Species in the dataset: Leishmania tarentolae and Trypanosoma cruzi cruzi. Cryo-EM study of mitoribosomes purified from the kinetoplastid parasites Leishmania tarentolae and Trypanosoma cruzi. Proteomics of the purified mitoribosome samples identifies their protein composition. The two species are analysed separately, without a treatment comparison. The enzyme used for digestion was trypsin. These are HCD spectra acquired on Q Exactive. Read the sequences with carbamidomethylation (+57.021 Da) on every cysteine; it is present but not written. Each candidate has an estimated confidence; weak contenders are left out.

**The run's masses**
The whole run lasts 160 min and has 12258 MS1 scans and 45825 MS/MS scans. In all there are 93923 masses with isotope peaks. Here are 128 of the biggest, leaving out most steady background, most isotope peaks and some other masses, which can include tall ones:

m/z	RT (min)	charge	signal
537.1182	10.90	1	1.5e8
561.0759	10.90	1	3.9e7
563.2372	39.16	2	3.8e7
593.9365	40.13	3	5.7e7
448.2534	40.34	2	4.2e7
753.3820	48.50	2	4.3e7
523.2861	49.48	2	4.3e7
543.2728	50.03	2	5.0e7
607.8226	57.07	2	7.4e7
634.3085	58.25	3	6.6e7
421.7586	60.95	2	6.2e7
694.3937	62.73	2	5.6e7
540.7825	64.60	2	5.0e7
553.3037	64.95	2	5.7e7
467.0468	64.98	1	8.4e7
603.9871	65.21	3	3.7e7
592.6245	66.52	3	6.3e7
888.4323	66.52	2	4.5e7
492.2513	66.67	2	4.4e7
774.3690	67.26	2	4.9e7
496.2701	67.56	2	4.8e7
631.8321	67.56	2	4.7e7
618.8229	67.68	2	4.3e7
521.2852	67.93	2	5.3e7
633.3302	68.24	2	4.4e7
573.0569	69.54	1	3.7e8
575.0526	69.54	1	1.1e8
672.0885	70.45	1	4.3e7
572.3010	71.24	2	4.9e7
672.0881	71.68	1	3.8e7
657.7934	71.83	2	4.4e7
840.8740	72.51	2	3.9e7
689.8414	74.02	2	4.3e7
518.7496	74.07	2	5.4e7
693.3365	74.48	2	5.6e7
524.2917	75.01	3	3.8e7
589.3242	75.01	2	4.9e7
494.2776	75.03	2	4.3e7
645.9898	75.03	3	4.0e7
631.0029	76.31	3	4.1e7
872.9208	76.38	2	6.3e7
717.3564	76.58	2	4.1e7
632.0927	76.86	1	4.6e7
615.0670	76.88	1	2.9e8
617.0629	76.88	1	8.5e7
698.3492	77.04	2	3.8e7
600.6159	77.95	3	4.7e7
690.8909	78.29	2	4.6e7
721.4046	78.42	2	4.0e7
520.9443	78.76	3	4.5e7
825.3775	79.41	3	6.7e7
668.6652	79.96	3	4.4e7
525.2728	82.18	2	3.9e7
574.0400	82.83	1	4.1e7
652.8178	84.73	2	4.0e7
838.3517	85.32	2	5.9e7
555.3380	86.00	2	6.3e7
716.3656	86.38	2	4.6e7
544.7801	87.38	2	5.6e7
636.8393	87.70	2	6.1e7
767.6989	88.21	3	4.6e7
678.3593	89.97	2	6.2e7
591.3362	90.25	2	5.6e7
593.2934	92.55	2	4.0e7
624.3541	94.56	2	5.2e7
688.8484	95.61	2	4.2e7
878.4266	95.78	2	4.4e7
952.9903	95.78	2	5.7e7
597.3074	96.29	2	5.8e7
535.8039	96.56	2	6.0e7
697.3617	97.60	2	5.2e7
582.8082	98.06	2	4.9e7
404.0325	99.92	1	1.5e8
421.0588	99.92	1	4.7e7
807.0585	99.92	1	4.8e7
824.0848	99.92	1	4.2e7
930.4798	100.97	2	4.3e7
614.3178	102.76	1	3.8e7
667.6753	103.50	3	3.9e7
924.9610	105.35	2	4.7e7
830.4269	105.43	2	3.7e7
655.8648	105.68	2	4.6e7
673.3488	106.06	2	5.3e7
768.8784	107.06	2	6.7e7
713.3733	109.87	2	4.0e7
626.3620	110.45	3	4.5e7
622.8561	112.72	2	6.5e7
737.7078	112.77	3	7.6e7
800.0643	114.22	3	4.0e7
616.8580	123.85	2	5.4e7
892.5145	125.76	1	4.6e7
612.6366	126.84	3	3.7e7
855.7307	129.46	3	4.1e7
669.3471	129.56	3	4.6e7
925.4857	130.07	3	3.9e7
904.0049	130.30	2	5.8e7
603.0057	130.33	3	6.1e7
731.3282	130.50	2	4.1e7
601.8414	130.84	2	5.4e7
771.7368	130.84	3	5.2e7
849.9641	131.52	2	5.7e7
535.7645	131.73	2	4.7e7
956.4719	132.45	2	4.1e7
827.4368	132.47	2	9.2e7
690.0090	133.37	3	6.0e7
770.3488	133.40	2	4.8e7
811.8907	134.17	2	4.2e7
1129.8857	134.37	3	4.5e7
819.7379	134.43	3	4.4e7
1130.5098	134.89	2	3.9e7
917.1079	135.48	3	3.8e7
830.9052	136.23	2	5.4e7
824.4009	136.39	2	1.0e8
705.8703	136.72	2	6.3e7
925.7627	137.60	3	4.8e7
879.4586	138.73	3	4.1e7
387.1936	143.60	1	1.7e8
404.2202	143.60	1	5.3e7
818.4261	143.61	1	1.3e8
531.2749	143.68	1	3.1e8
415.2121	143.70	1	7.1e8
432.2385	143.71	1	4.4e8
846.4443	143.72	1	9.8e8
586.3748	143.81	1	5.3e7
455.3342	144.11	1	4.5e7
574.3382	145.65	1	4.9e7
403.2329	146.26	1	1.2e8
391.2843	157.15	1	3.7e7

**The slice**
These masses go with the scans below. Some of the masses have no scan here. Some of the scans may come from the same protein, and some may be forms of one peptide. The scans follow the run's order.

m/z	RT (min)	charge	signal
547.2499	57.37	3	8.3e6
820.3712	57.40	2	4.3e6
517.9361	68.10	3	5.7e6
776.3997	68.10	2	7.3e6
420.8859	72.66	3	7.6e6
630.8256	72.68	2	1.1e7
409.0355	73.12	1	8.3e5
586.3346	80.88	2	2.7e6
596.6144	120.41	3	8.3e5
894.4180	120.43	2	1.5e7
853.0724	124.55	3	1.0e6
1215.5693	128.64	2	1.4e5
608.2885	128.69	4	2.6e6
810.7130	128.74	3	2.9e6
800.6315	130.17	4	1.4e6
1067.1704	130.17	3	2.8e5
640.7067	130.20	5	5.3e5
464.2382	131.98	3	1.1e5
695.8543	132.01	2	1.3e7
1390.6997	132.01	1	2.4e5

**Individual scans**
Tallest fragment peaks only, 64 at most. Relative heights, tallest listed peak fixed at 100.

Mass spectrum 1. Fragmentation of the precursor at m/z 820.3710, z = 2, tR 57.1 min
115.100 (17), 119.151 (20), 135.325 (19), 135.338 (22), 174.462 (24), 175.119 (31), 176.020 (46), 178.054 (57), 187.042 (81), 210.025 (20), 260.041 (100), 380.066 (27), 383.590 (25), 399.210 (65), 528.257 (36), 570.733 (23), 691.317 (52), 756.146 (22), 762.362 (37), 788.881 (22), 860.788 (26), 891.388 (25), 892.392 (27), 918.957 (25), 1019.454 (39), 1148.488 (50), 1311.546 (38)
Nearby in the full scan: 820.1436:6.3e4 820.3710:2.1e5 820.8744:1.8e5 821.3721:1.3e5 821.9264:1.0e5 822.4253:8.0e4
Candidates, best first:
  LSQYEQEAYESHR, probability 0.99
Fragment matches:
399.210  y3
691.317  y5
1148.488  y9
1019.454  y8
1311.546  y10
762.362  y6
528.257  y4
175.119  y1
892.392  y7+i
891.388  y7

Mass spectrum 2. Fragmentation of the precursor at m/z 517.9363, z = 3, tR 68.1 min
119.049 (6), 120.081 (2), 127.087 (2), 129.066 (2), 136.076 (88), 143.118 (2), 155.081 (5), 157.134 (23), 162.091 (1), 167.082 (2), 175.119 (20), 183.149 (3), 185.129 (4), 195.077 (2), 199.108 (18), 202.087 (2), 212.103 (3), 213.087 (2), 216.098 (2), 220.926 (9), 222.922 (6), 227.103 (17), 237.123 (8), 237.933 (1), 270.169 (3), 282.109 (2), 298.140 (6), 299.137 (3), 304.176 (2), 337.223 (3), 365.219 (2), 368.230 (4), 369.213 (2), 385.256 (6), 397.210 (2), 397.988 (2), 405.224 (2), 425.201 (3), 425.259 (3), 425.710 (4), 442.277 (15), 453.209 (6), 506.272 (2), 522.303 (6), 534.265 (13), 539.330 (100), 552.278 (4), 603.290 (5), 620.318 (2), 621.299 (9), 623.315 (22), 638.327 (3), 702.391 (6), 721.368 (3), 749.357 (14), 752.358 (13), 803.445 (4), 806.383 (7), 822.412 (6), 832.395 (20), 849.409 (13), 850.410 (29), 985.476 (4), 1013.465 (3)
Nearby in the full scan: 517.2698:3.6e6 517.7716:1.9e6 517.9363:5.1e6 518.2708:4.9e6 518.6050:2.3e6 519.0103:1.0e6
Candidates, best first:
  RFTESQTYPGPIR, probability 0.99
Fragment matches:
539.330  y5
136.076  Imm-Y
850.410  b7
832.395  b7-18
175.119  y1
442.277  y4
749.357  b6
534.265  b4
621.299  b5
822.412  a7
702.391  y6
522.303  y5-17
385.256  y3
155.081  PG internal
603.290  b5-18
425.710  b7^2
803.445  y7
985.476  a8
368.230  y3-17
270.169  y5^2
1013.465  b8
721.368  a6
405.224  b3
120.081  Imm-F
216.098  SQ internal
506.272  a4
365.219  PGPI internal
304.176  b2
127.087  PG-28 internal
Looks chimeric with: AIPEAVYDR, 2+, precursor 517.27. Ions: b2 185.129, y3 453.209, y4 552.278, y5 623.315, y6 752.358, y7 849.409

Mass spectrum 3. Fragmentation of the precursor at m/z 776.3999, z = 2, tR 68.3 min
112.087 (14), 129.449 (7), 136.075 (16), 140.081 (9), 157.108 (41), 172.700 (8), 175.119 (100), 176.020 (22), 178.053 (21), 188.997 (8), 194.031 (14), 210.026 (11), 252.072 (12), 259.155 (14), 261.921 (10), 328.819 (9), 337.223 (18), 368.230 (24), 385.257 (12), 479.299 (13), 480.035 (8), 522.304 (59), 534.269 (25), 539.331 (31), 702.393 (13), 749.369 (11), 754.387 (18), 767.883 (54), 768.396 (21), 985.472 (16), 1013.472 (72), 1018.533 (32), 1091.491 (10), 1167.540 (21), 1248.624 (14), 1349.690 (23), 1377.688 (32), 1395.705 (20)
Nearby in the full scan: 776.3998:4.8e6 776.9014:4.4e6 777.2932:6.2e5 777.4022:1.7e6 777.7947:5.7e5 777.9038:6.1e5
Same neutral mass as scan 2, in a different charge state and at about the same time. Shared peaks include scan 2's b4, b6, b8, y1, y3, y5 and y6.
Candidates, best first:
  RFTESQTYPGPIR, probability 0.99
Fragment matches:
175.119  y1
1013.472  b8
522.304  y5-17
767.883  precursor-17^2
157.108  y1-18
1377.688  b12
1018.533  y9
539.331  y5
534.269  b4
368.230  y3-17
1349.690  a12
1167.540  b10
1395.705  y12
136.075  Imm-Y
985.472  a8
1248.624  y11
112.087  Imm-R-17
702.393  y6
385.257  y3
749.369  b6

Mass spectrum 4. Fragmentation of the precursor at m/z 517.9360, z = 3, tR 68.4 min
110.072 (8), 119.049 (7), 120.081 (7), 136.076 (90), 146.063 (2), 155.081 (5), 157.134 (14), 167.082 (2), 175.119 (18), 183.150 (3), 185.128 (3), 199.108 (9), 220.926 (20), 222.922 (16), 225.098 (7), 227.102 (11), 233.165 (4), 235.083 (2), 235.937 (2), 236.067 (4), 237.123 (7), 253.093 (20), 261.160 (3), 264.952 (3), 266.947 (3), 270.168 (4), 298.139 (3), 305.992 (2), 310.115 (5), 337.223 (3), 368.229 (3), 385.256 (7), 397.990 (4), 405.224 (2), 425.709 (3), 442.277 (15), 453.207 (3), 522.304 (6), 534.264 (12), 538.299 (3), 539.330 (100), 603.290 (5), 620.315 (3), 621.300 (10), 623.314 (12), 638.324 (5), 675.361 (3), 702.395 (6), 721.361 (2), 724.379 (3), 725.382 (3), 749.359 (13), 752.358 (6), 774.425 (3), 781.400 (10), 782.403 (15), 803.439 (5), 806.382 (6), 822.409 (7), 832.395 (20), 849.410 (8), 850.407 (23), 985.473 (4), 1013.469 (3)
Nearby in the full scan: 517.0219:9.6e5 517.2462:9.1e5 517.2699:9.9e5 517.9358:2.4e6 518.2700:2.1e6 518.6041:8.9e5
The same precursor as scan 2 and at about the same time. The peaks in common include that scan's b8, y1, y3, y4, y5, y5^2, y6 and y7.
Candidates, best first:
  RFTESQTYPGPIR, probability 0.99
Fragment matches:
539.330  y5
136.076  Imm-Y
850.407  b7
832.395  b7-18
175.119  y1
442.277  y4
749.359  b6
534.264  b4
621.300  b5
822.409  a7
385.256  y3
120.081  Imm-F
522.304  y5-17
702.395  y6
803.439  y7
603.290  b5-18
155.081  PG internal
270.168  y5^2
985.473  a8
368.229  y3-17
425.709  b7^2
1013.469  b8
721.361  a6
405.224  b3
Looks chimeric with: DHGWYISR, 2+, precursor 517.25. Ions: b2 253.093, b3 310.115, y4 538.299, y5 724.379, y6 781.400

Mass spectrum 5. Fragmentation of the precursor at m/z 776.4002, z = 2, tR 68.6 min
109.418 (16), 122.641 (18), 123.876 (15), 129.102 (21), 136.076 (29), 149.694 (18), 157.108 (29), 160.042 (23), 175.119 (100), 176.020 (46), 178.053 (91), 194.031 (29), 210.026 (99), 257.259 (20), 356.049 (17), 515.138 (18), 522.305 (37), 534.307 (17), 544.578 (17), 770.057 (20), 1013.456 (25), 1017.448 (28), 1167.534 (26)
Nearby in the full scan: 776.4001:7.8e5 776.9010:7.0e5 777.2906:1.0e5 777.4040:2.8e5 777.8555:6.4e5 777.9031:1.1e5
The same precursor as scan 3 and at about the same time. Recurring here: scan 3's b8, b10 and y1.
Candidates, best first:
  RFTESQTYPGPIR, probability 0.90
Fragment matches:
175.119  y1
522.305  y5-17
157.108  y1-18
136.076  Imm-Y
1167.534  b10
1013.456  b8

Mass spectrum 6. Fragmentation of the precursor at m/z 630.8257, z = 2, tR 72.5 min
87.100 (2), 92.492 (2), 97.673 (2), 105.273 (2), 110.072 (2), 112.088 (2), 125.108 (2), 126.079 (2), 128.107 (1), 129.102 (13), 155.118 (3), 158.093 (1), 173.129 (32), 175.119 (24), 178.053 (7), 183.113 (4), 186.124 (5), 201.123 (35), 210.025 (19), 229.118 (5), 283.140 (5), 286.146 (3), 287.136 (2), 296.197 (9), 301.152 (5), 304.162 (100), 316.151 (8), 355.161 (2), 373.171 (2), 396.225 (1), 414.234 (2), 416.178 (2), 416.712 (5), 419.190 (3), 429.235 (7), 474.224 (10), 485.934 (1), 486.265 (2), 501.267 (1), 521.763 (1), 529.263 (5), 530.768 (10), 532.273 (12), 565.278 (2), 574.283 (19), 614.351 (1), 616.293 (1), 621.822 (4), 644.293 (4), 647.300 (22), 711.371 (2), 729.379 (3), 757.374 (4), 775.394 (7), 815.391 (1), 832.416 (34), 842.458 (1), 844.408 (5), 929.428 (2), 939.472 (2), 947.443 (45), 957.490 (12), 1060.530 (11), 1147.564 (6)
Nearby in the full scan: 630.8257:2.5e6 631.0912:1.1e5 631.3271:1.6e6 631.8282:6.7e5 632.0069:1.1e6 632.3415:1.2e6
Candidates, best first:
  LSIDGKDLDER, probability 0.99
Fragment matches:
304.162  y2
947.443  y8
201.123  b2
832.416  y7
173.129  a2
175.119  y1
647.300  y5
574.283  y10^2
532.273  y4
957.490  b9
1060.530  y9
530.768  y9^2
474.224  y8^2
296.197  b3-18
316.151  SID internal
775.394  y6
429.235  b4
1147.564  y10
186.124  GK internal
416.712  y7^2
229.118  ID internal
301.152  DGK internal
183.113  b2-18
621.822  precursor-18^2
419.190  y3
729.379  b7
929.428  y8-18
373.171  SIDG internal
287.136  y2-17
939.472  b9-18
565.278  y10-18^2
711.371  b7-18
112.088  Imm-R-17
416.178  DGKD internal
414.234  IDGK internal
842.458  b8
614.351  b6
815.391  y7-17
521.763  y9-18^2
158.093  y1-17

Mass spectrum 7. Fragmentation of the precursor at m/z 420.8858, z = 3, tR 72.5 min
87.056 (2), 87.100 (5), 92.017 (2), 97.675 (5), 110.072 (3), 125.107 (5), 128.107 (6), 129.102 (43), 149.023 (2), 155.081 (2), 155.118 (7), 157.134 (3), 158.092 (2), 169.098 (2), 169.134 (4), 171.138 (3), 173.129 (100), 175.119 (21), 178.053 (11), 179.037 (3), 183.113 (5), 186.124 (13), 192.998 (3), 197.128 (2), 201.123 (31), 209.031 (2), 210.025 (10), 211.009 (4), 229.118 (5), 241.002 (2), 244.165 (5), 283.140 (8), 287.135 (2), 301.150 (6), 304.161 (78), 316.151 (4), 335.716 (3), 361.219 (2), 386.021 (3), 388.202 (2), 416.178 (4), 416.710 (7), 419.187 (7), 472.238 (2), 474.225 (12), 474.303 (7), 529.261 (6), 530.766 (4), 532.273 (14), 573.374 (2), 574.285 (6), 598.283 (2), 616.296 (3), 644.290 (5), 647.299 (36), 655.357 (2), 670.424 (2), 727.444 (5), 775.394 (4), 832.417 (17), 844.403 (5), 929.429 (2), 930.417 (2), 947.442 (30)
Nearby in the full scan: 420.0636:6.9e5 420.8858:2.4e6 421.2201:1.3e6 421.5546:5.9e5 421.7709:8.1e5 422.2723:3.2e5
Same neutral mass as scan 6, at another charge and at about the same time. Recurring here: scan 6's y5, y6, y7, y7^2, y8, y8^2, y9^2 and y10^2.
Candidates, best first:
  LSIDGKDLDER, probability 0.99
Fragment matches:
173.129  a2
304.161  y2
647.299  y5
201.123  b2
947.442  y8
175.119  y1
832.417  y7
532.273  y4
186.124  GK internal
474.225  y8^2
416.710  y7^2
419.187  y3
574.285  y10^2
301.150  DGK internal
183.113  b2-18
229.118  ID internal
316.151  SID internal
775.394  y6
416.178  DGKD internal
530.766  y9^2
158.092  y1-17
930.417  y8-17
388.202  y6^2
287.135  y2-17
929.429  y8-18
472.238  KDLD internal

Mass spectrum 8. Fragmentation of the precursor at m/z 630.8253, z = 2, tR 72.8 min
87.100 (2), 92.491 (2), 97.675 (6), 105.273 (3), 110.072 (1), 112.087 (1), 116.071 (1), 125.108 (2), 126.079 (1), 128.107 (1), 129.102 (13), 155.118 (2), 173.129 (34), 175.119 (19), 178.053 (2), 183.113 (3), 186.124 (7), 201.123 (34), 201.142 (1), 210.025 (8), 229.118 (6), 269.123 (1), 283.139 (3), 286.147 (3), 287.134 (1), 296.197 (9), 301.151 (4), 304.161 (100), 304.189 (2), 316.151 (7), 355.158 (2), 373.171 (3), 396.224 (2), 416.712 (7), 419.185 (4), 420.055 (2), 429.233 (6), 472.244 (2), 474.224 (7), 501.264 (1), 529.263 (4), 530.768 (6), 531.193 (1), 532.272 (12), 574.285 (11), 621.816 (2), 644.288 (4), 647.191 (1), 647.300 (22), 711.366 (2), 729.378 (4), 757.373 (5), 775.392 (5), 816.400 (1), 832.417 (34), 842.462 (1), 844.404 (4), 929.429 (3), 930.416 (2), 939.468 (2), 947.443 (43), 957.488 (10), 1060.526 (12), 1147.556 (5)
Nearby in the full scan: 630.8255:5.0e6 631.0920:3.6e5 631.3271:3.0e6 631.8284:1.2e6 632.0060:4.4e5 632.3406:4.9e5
The same neutral mass as scan 7, in a different charge state and at about the same time. Shared peaks include that scan's y5, y6, y7, y7^2, y8, y8^2, y9^2 and y10^2.
Candidates, best first:
  LSIDGKDLDER, probability 0.99
Fragment matches:
304.161  y2
947.443  y8
832.417  y7
173.129  a2
201.123  b2
647.300  y5
175.119  y1
532.272  y4
1060.526  y9
574.285  y10^2
957.488  b9
296.197  b3-18
474.224  y8^2
416.712  y7^2
316.151  SID internal
186.124  GK internal
530.768  y9^2
229.118  ID internal
429.233  b4
775.392  y6
1147.556  y10
729.378  b7
419.185  y3
301.151  DGK internal
183.113  b2-18
929.429  y8-18
373.171  SIDG internal
930.416  y8-17
711.366  b7-18
472.244  KDLD internal
621.816  precursor-18^2
287.134  y2-17
842.462  b8
112.087  Imm-R-17

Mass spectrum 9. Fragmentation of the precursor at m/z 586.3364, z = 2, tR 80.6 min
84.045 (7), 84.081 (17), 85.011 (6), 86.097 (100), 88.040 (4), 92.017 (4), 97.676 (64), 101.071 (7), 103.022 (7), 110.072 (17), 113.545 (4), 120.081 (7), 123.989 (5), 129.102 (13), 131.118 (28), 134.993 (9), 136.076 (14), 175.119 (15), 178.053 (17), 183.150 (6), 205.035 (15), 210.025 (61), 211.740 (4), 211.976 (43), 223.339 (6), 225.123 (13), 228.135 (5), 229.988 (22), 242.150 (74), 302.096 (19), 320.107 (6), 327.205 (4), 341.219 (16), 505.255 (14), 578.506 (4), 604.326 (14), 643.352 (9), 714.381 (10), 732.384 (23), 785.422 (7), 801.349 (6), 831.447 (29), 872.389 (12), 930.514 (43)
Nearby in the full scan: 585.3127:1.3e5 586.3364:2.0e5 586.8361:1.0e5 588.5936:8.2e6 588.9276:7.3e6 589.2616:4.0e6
Candidates, best first:
  IQVVQVMAQR, probability 0.99
Fragment matches:
86.097  Imm-L/I
242.150  b2
930.514  y8
831.447  y7
732.384  y6
341.219  b3
175.119  y1
505.255  y4
604.326  y5
225.123  b2-17
101.071  Imm-Q
84.045  Imm-Q-17
228.135  QV internal
327.205  QVV internal

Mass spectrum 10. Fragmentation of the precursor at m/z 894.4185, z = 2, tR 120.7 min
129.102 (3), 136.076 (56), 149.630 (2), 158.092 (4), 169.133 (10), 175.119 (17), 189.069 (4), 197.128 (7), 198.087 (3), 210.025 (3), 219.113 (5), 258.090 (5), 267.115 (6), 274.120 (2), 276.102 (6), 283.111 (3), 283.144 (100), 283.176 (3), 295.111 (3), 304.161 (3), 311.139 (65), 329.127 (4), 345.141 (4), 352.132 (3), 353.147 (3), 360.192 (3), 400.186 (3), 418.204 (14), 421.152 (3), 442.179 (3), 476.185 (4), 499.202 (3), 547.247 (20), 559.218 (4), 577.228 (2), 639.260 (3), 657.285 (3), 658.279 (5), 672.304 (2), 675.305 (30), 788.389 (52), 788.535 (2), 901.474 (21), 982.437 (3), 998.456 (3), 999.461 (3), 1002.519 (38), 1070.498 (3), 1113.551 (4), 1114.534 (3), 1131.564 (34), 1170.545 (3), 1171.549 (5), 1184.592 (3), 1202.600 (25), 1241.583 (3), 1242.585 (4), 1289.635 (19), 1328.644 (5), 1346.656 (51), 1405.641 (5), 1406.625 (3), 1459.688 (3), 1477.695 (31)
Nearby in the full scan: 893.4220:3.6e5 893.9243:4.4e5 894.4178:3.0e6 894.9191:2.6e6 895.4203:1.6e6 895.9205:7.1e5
Candidates, best first:
  FYMGSAETILQENER, probability 0.99
Fragment matches:
283.144  a2
311.139  b2
136.076  Imm-Y
788.389  y6
1346.656  y12
1002.519  y8
1131.564  y9
1477.695  y13
675.305  y5
1202.600  y10
901.474  y7
547.247  y4
1289.635  y11
175.119  y1
418.204  y3
267.115  YM-28 internal
276.102  MGS internal
1328.644  y12-18
658.279  y5-17
258.090  MGS-18 internal
1113.551  y9-18
189.069  MG internal
158.092  y1-17
1242.585  b11+i
345.141  GSAE internal
1459.688  y13-18
304.161  y2
295.111  YM internal
499.202  b4
1241.583  b11
1184.592  y10-18
1114.534  y9-17
352.132  YMG internal
639.260  b6-18
982.437  b9-18
442.179  b3

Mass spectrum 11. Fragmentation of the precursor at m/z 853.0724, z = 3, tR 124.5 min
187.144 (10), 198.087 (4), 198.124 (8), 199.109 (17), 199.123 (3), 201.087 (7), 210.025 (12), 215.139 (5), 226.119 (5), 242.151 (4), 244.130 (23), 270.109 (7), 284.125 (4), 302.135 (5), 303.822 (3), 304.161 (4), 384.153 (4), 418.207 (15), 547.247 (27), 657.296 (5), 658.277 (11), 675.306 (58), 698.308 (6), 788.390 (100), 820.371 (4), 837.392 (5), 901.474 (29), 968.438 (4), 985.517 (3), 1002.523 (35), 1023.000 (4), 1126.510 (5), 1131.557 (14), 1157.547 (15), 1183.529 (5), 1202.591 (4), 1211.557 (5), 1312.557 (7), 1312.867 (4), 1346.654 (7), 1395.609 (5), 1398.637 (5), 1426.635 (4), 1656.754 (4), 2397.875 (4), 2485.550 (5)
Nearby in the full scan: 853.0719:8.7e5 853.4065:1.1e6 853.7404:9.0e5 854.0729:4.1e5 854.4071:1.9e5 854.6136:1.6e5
Compared with scan 10, the neutral mass is about 769.37 Da heavier. The peaks in common include that scan's y4, y5, y6, y7, y8, y9, y10 and y12. Shifted by that mass: scan 10's b3 to 1211.557 (b11 here).
Candidates, best first:
  AATPGDTRFYMGSAETILQENER, probability 0.99
Fragment matches:
788.390  y6
675.306  y5
1002.523  y8
901.474  y7
547.247  y4
244.130  b3
199.109  TP internal
418.207  y3
1157.547  y20^2
1131.557  y9
658.277  y5-17
187.144  TI-28 internal
1346.654  y12
270.109  PGD internal
201.087  AE internal
215.139  TI internal
1211.557  b11
226.119  b3-18
302.135  AET internal
1183.529  b22-17^2
657.296  y5-18
284.125  AET-18 internal
820.371  b16-17^2
1656.754  b16
1426.635  b14
1202.591  y10
304.161  y2
1023.000  y17^2
242.151  LQ internal

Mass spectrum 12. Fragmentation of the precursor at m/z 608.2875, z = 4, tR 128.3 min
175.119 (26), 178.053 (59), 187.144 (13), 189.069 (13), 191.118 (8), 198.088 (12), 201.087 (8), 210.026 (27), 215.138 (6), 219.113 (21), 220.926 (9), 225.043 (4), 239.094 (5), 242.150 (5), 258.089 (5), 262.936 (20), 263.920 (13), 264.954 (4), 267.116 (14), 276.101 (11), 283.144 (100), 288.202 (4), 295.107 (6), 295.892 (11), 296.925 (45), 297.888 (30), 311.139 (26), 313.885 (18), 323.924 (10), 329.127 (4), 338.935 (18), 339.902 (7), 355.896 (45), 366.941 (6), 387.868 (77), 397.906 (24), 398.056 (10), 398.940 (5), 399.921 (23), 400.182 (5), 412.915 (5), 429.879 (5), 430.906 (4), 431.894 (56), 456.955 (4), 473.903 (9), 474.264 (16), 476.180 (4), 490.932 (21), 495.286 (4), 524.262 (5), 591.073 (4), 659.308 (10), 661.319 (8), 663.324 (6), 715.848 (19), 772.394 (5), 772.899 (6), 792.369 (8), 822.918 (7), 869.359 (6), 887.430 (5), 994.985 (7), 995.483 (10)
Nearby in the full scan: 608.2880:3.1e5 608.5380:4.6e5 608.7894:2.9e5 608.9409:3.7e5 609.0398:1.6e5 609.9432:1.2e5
Candidates, best first:
  FYMGSAETILQENERHYWR, probability 0.99
Fragment matches:
283.144  a2
175.119  y1
311.139  b2
715.848  y10^2
276.101  MGS internal
995.483  y16^2+i
659.308  y9^2
661.319  y4
822.918  y12^2
994.985  y16^2
772.899  y11^2+i
869.359  b8-18
258.089  MGS-18 internal
772.394  y11^2
887.430  y13^2
524.262  y3

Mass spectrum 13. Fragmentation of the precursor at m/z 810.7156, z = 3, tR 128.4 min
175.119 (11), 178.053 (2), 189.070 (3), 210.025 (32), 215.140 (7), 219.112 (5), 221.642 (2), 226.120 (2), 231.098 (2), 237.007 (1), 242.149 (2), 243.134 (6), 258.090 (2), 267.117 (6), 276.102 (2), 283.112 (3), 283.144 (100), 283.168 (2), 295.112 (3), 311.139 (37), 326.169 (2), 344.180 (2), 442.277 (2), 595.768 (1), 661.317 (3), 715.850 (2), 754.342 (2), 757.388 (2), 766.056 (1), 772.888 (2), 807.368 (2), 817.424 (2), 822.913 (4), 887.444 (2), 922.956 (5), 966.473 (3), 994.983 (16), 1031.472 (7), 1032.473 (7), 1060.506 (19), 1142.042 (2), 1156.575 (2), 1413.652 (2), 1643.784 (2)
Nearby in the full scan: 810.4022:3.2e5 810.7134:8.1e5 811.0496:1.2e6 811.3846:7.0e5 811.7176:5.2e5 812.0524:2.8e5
Same neutral mass as scan 12, at another charge and at about the same time. Shared peaks include scan 12's b2, y1, y4, y10^2, y12^2, y13^2 and y16^2.
Candidates, best first:
  FYMGSAETILQENERHYWR, probability 0.99
Fragment matches:
283.144  a2
311.139  b2
1060.506  y7
994.983  y16^2
175.119  y1
215.140  TI internal
267.117  YM-28 internal
922.956  y14^2
822.913  y12^2
661.317  y4
295.112  YM internal
966.473  y15^2
189.070  MG internal
817.424  y5
887.444  y13^2
231.098  ET internal
1142.042  y18^2
715.850  y10^2
258.090  MGS-18 internal
276.102  MGS internal
344.180  ETI internal
242.149  LQ internal
326.169  ETI-18 internal

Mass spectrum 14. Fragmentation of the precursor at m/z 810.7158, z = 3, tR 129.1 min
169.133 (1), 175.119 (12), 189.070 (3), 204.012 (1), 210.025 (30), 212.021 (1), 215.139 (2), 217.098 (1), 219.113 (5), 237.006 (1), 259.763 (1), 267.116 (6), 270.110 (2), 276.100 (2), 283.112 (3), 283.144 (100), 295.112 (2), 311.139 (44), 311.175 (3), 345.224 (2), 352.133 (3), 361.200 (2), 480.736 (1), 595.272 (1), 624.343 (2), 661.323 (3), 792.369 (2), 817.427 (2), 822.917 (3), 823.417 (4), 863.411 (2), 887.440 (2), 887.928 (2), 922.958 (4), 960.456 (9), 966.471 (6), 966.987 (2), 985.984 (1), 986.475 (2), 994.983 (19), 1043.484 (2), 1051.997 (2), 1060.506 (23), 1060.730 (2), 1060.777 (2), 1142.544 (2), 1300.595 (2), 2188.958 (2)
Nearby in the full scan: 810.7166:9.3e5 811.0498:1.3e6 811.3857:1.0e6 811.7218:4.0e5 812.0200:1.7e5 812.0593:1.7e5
The same precursor as scan 13. Shared peaks include scan 13's y4, y5, y7, y12^2, y13^2, y14^2, y15^2 and y16^2.
Candidates, best first:
  FYMGSAETILQENERHYWR, probability 0.99
Fragment matches:
283.144  a2
311.139  b2
1060.506  y7
994.983  y16^2
175.119  y1
267.116  YM-28 internal
966.471  y15^2
922.958  y14^2
823.417  y12^2+i
822.917  y12^2
189.070  MG internal
352.133  YMG internal
661.323  y4
215.139  TI internal
817.427  y5
276.100  MGS internal
295.112  YM internal
986.475  y16-17^2
1051.997  y17-17^2
887.440  y13^2
361.200  y2
1043.484  y7-17
1300.595  y9-17
985.984  y16-18^2

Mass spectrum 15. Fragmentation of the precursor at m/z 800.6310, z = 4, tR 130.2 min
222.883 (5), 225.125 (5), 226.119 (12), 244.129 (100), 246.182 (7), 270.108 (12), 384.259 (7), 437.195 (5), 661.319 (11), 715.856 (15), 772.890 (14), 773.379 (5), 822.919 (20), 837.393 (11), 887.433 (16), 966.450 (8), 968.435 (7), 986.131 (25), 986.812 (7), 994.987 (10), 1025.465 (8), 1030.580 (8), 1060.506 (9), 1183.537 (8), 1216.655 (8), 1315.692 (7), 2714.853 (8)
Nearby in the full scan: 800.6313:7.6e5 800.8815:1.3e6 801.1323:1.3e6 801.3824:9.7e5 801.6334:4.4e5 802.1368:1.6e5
Against scan 14, this peptide measures about 769.37 Da heavier. Recurring here: scan 14's y4, y7, y12^2, y13^2 and y16^2.
Candidates, best first:
  AATPGDTRFYMGSAETILQENERHYWR, probability 0.90
Fragment matches:
244.129  b3
986.131  y24^3
822.919  y12^2
887.433  y13^2
715.856  y10^2
270.108  PGD internal
226.119  b3-18
661.319  y4
994.987  y16^2
1060.506  y7
1183.537  b22-17^2

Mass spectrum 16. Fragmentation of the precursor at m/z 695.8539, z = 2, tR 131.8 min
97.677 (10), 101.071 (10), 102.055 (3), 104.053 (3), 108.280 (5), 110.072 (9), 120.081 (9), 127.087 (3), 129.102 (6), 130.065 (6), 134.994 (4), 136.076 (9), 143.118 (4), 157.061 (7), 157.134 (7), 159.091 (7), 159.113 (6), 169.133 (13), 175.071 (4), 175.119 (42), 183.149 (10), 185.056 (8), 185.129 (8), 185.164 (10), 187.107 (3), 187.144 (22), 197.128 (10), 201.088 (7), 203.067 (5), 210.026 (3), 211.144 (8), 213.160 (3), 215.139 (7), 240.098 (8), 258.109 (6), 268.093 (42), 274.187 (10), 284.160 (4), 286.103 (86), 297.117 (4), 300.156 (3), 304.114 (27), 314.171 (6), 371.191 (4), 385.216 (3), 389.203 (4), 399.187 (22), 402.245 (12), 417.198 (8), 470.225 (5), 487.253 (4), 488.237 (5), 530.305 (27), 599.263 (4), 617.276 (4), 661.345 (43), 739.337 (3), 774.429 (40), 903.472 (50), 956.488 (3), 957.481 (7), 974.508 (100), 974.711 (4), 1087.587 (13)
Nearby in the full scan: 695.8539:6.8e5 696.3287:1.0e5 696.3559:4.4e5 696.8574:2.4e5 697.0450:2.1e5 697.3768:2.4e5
Candidates, best first:
  DSTIAELMQQVR, probability 0.99
Fragment matches:
974.508  y8
286.103  b3-18
903.472  y7
661.345  y5
175.119  y1
774.429  y6
304.114  b3
530.305  y4
399.187  b4-18
187.144  TI-28 internal
1087.587  y9
402.245  y3
197.128  TI-18 internal
274.187  y2
101.071  Imm-Q
185.129  IA internal
185.056  b2-18
417.198  b4
215.139  TI internal
957.481  y8-17
157.134  IA-28 internal
201.088  AE internal
314.171  IAE internal
203.067  b2
488.237  b5
470.225  b5-18
389.203  a4
175.071  a2
599.263  b6-18
617.276  b6
385.216  y3-17
104.053  Imm-M
102.055  Imm-E

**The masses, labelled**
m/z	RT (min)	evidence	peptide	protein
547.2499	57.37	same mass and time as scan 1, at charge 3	LSQYEQEAYESHR	Ubiquitin-like domain-containing protein (A0A640KJV3)
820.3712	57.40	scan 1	LSQYEQEAYESHR	Ubiquitin-like domain-containing protein (A0A640KJV3)
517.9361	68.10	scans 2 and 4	RFTESQTYPGPIR	Ubiquitin-like domain-containing protein (A0A640KJV3)
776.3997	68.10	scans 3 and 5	RFTESQTYPGPIR	Ubiquitin-like domain-containing protein (A0A640KJV3)
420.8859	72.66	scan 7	LSIDGKDLDER	Ubiquitin-like domain-containing protein (A0A640KJV3)
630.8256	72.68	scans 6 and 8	LSIDGKDLDER	Ubiquitin-like domain-containing protein (A0A640KJV3)
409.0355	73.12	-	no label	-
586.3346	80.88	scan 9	IQVVQVMAQR	Ubiquitin-like domain-containing protein (A0A640KJV3)
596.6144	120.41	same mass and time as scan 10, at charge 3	FYMGSAETILQENER	Ubiquitin-like domain-containing protein (A0A640KJV3)
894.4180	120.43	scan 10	FYMGSAETILQENER	Ubiquitin-like domain-containing protein (A0A640KJV3)
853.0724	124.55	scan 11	AATPGDTRFYMGSAETILQENER	Ubiquitin-like domain-containing protein (A0A640KJV3)
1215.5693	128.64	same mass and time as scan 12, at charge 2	FYMGSAETILQENERHYWR	Ubiquitin-like domain-containing protein (A0A640KJV3)
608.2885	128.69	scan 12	FYMGSAETILQENERHYWR	Ubiquitin-like domain-containing protein (A0A640KJV3)
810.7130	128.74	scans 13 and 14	FYMGSAETILQENERHYWR	Ubiquitin-like domain-containing protein (A0A640KJV3)
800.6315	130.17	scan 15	AATPGDTRFYMGSAETILQENERHYWR	Ubiquitin-like domain-containing protein (A0A640KJV3)
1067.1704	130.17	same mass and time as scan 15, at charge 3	AATPGDTRFYMGSAETILQENERHYWR	Ubiquitin-like domain-containing protein (A0A640KJV3)
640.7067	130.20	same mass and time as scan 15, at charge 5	AATPGDTRFYMGSAETILQENERHYWR	Ubiquitin-like domain-containing protein (A0A640KJV3)
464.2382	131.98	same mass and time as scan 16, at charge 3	DSTIAELMQQVR	Ubiquitin-like domain-containing protein (A0A640KJV3)
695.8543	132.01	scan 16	DSTIAELMQQVR	Ubiquitin-like domain-containing protein (A0A640KJV3)
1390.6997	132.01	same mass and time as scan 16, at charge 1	DSTIAELMQQVR	Ubiquitin-like domain-containing protein (A0A640KJV3)

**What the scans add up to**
- Scans 1, 2, 3, 4, 5, 6, 7, 8, 9, 10, 11, 12, 13, 14, 15 and 16: 9 peptides of Ubiquitin-like domain-containing protein (LtaPh_2522800, A0A640KJV3). These scans cover residues 22-74, 106-127 and 142-152 of its 236 residues.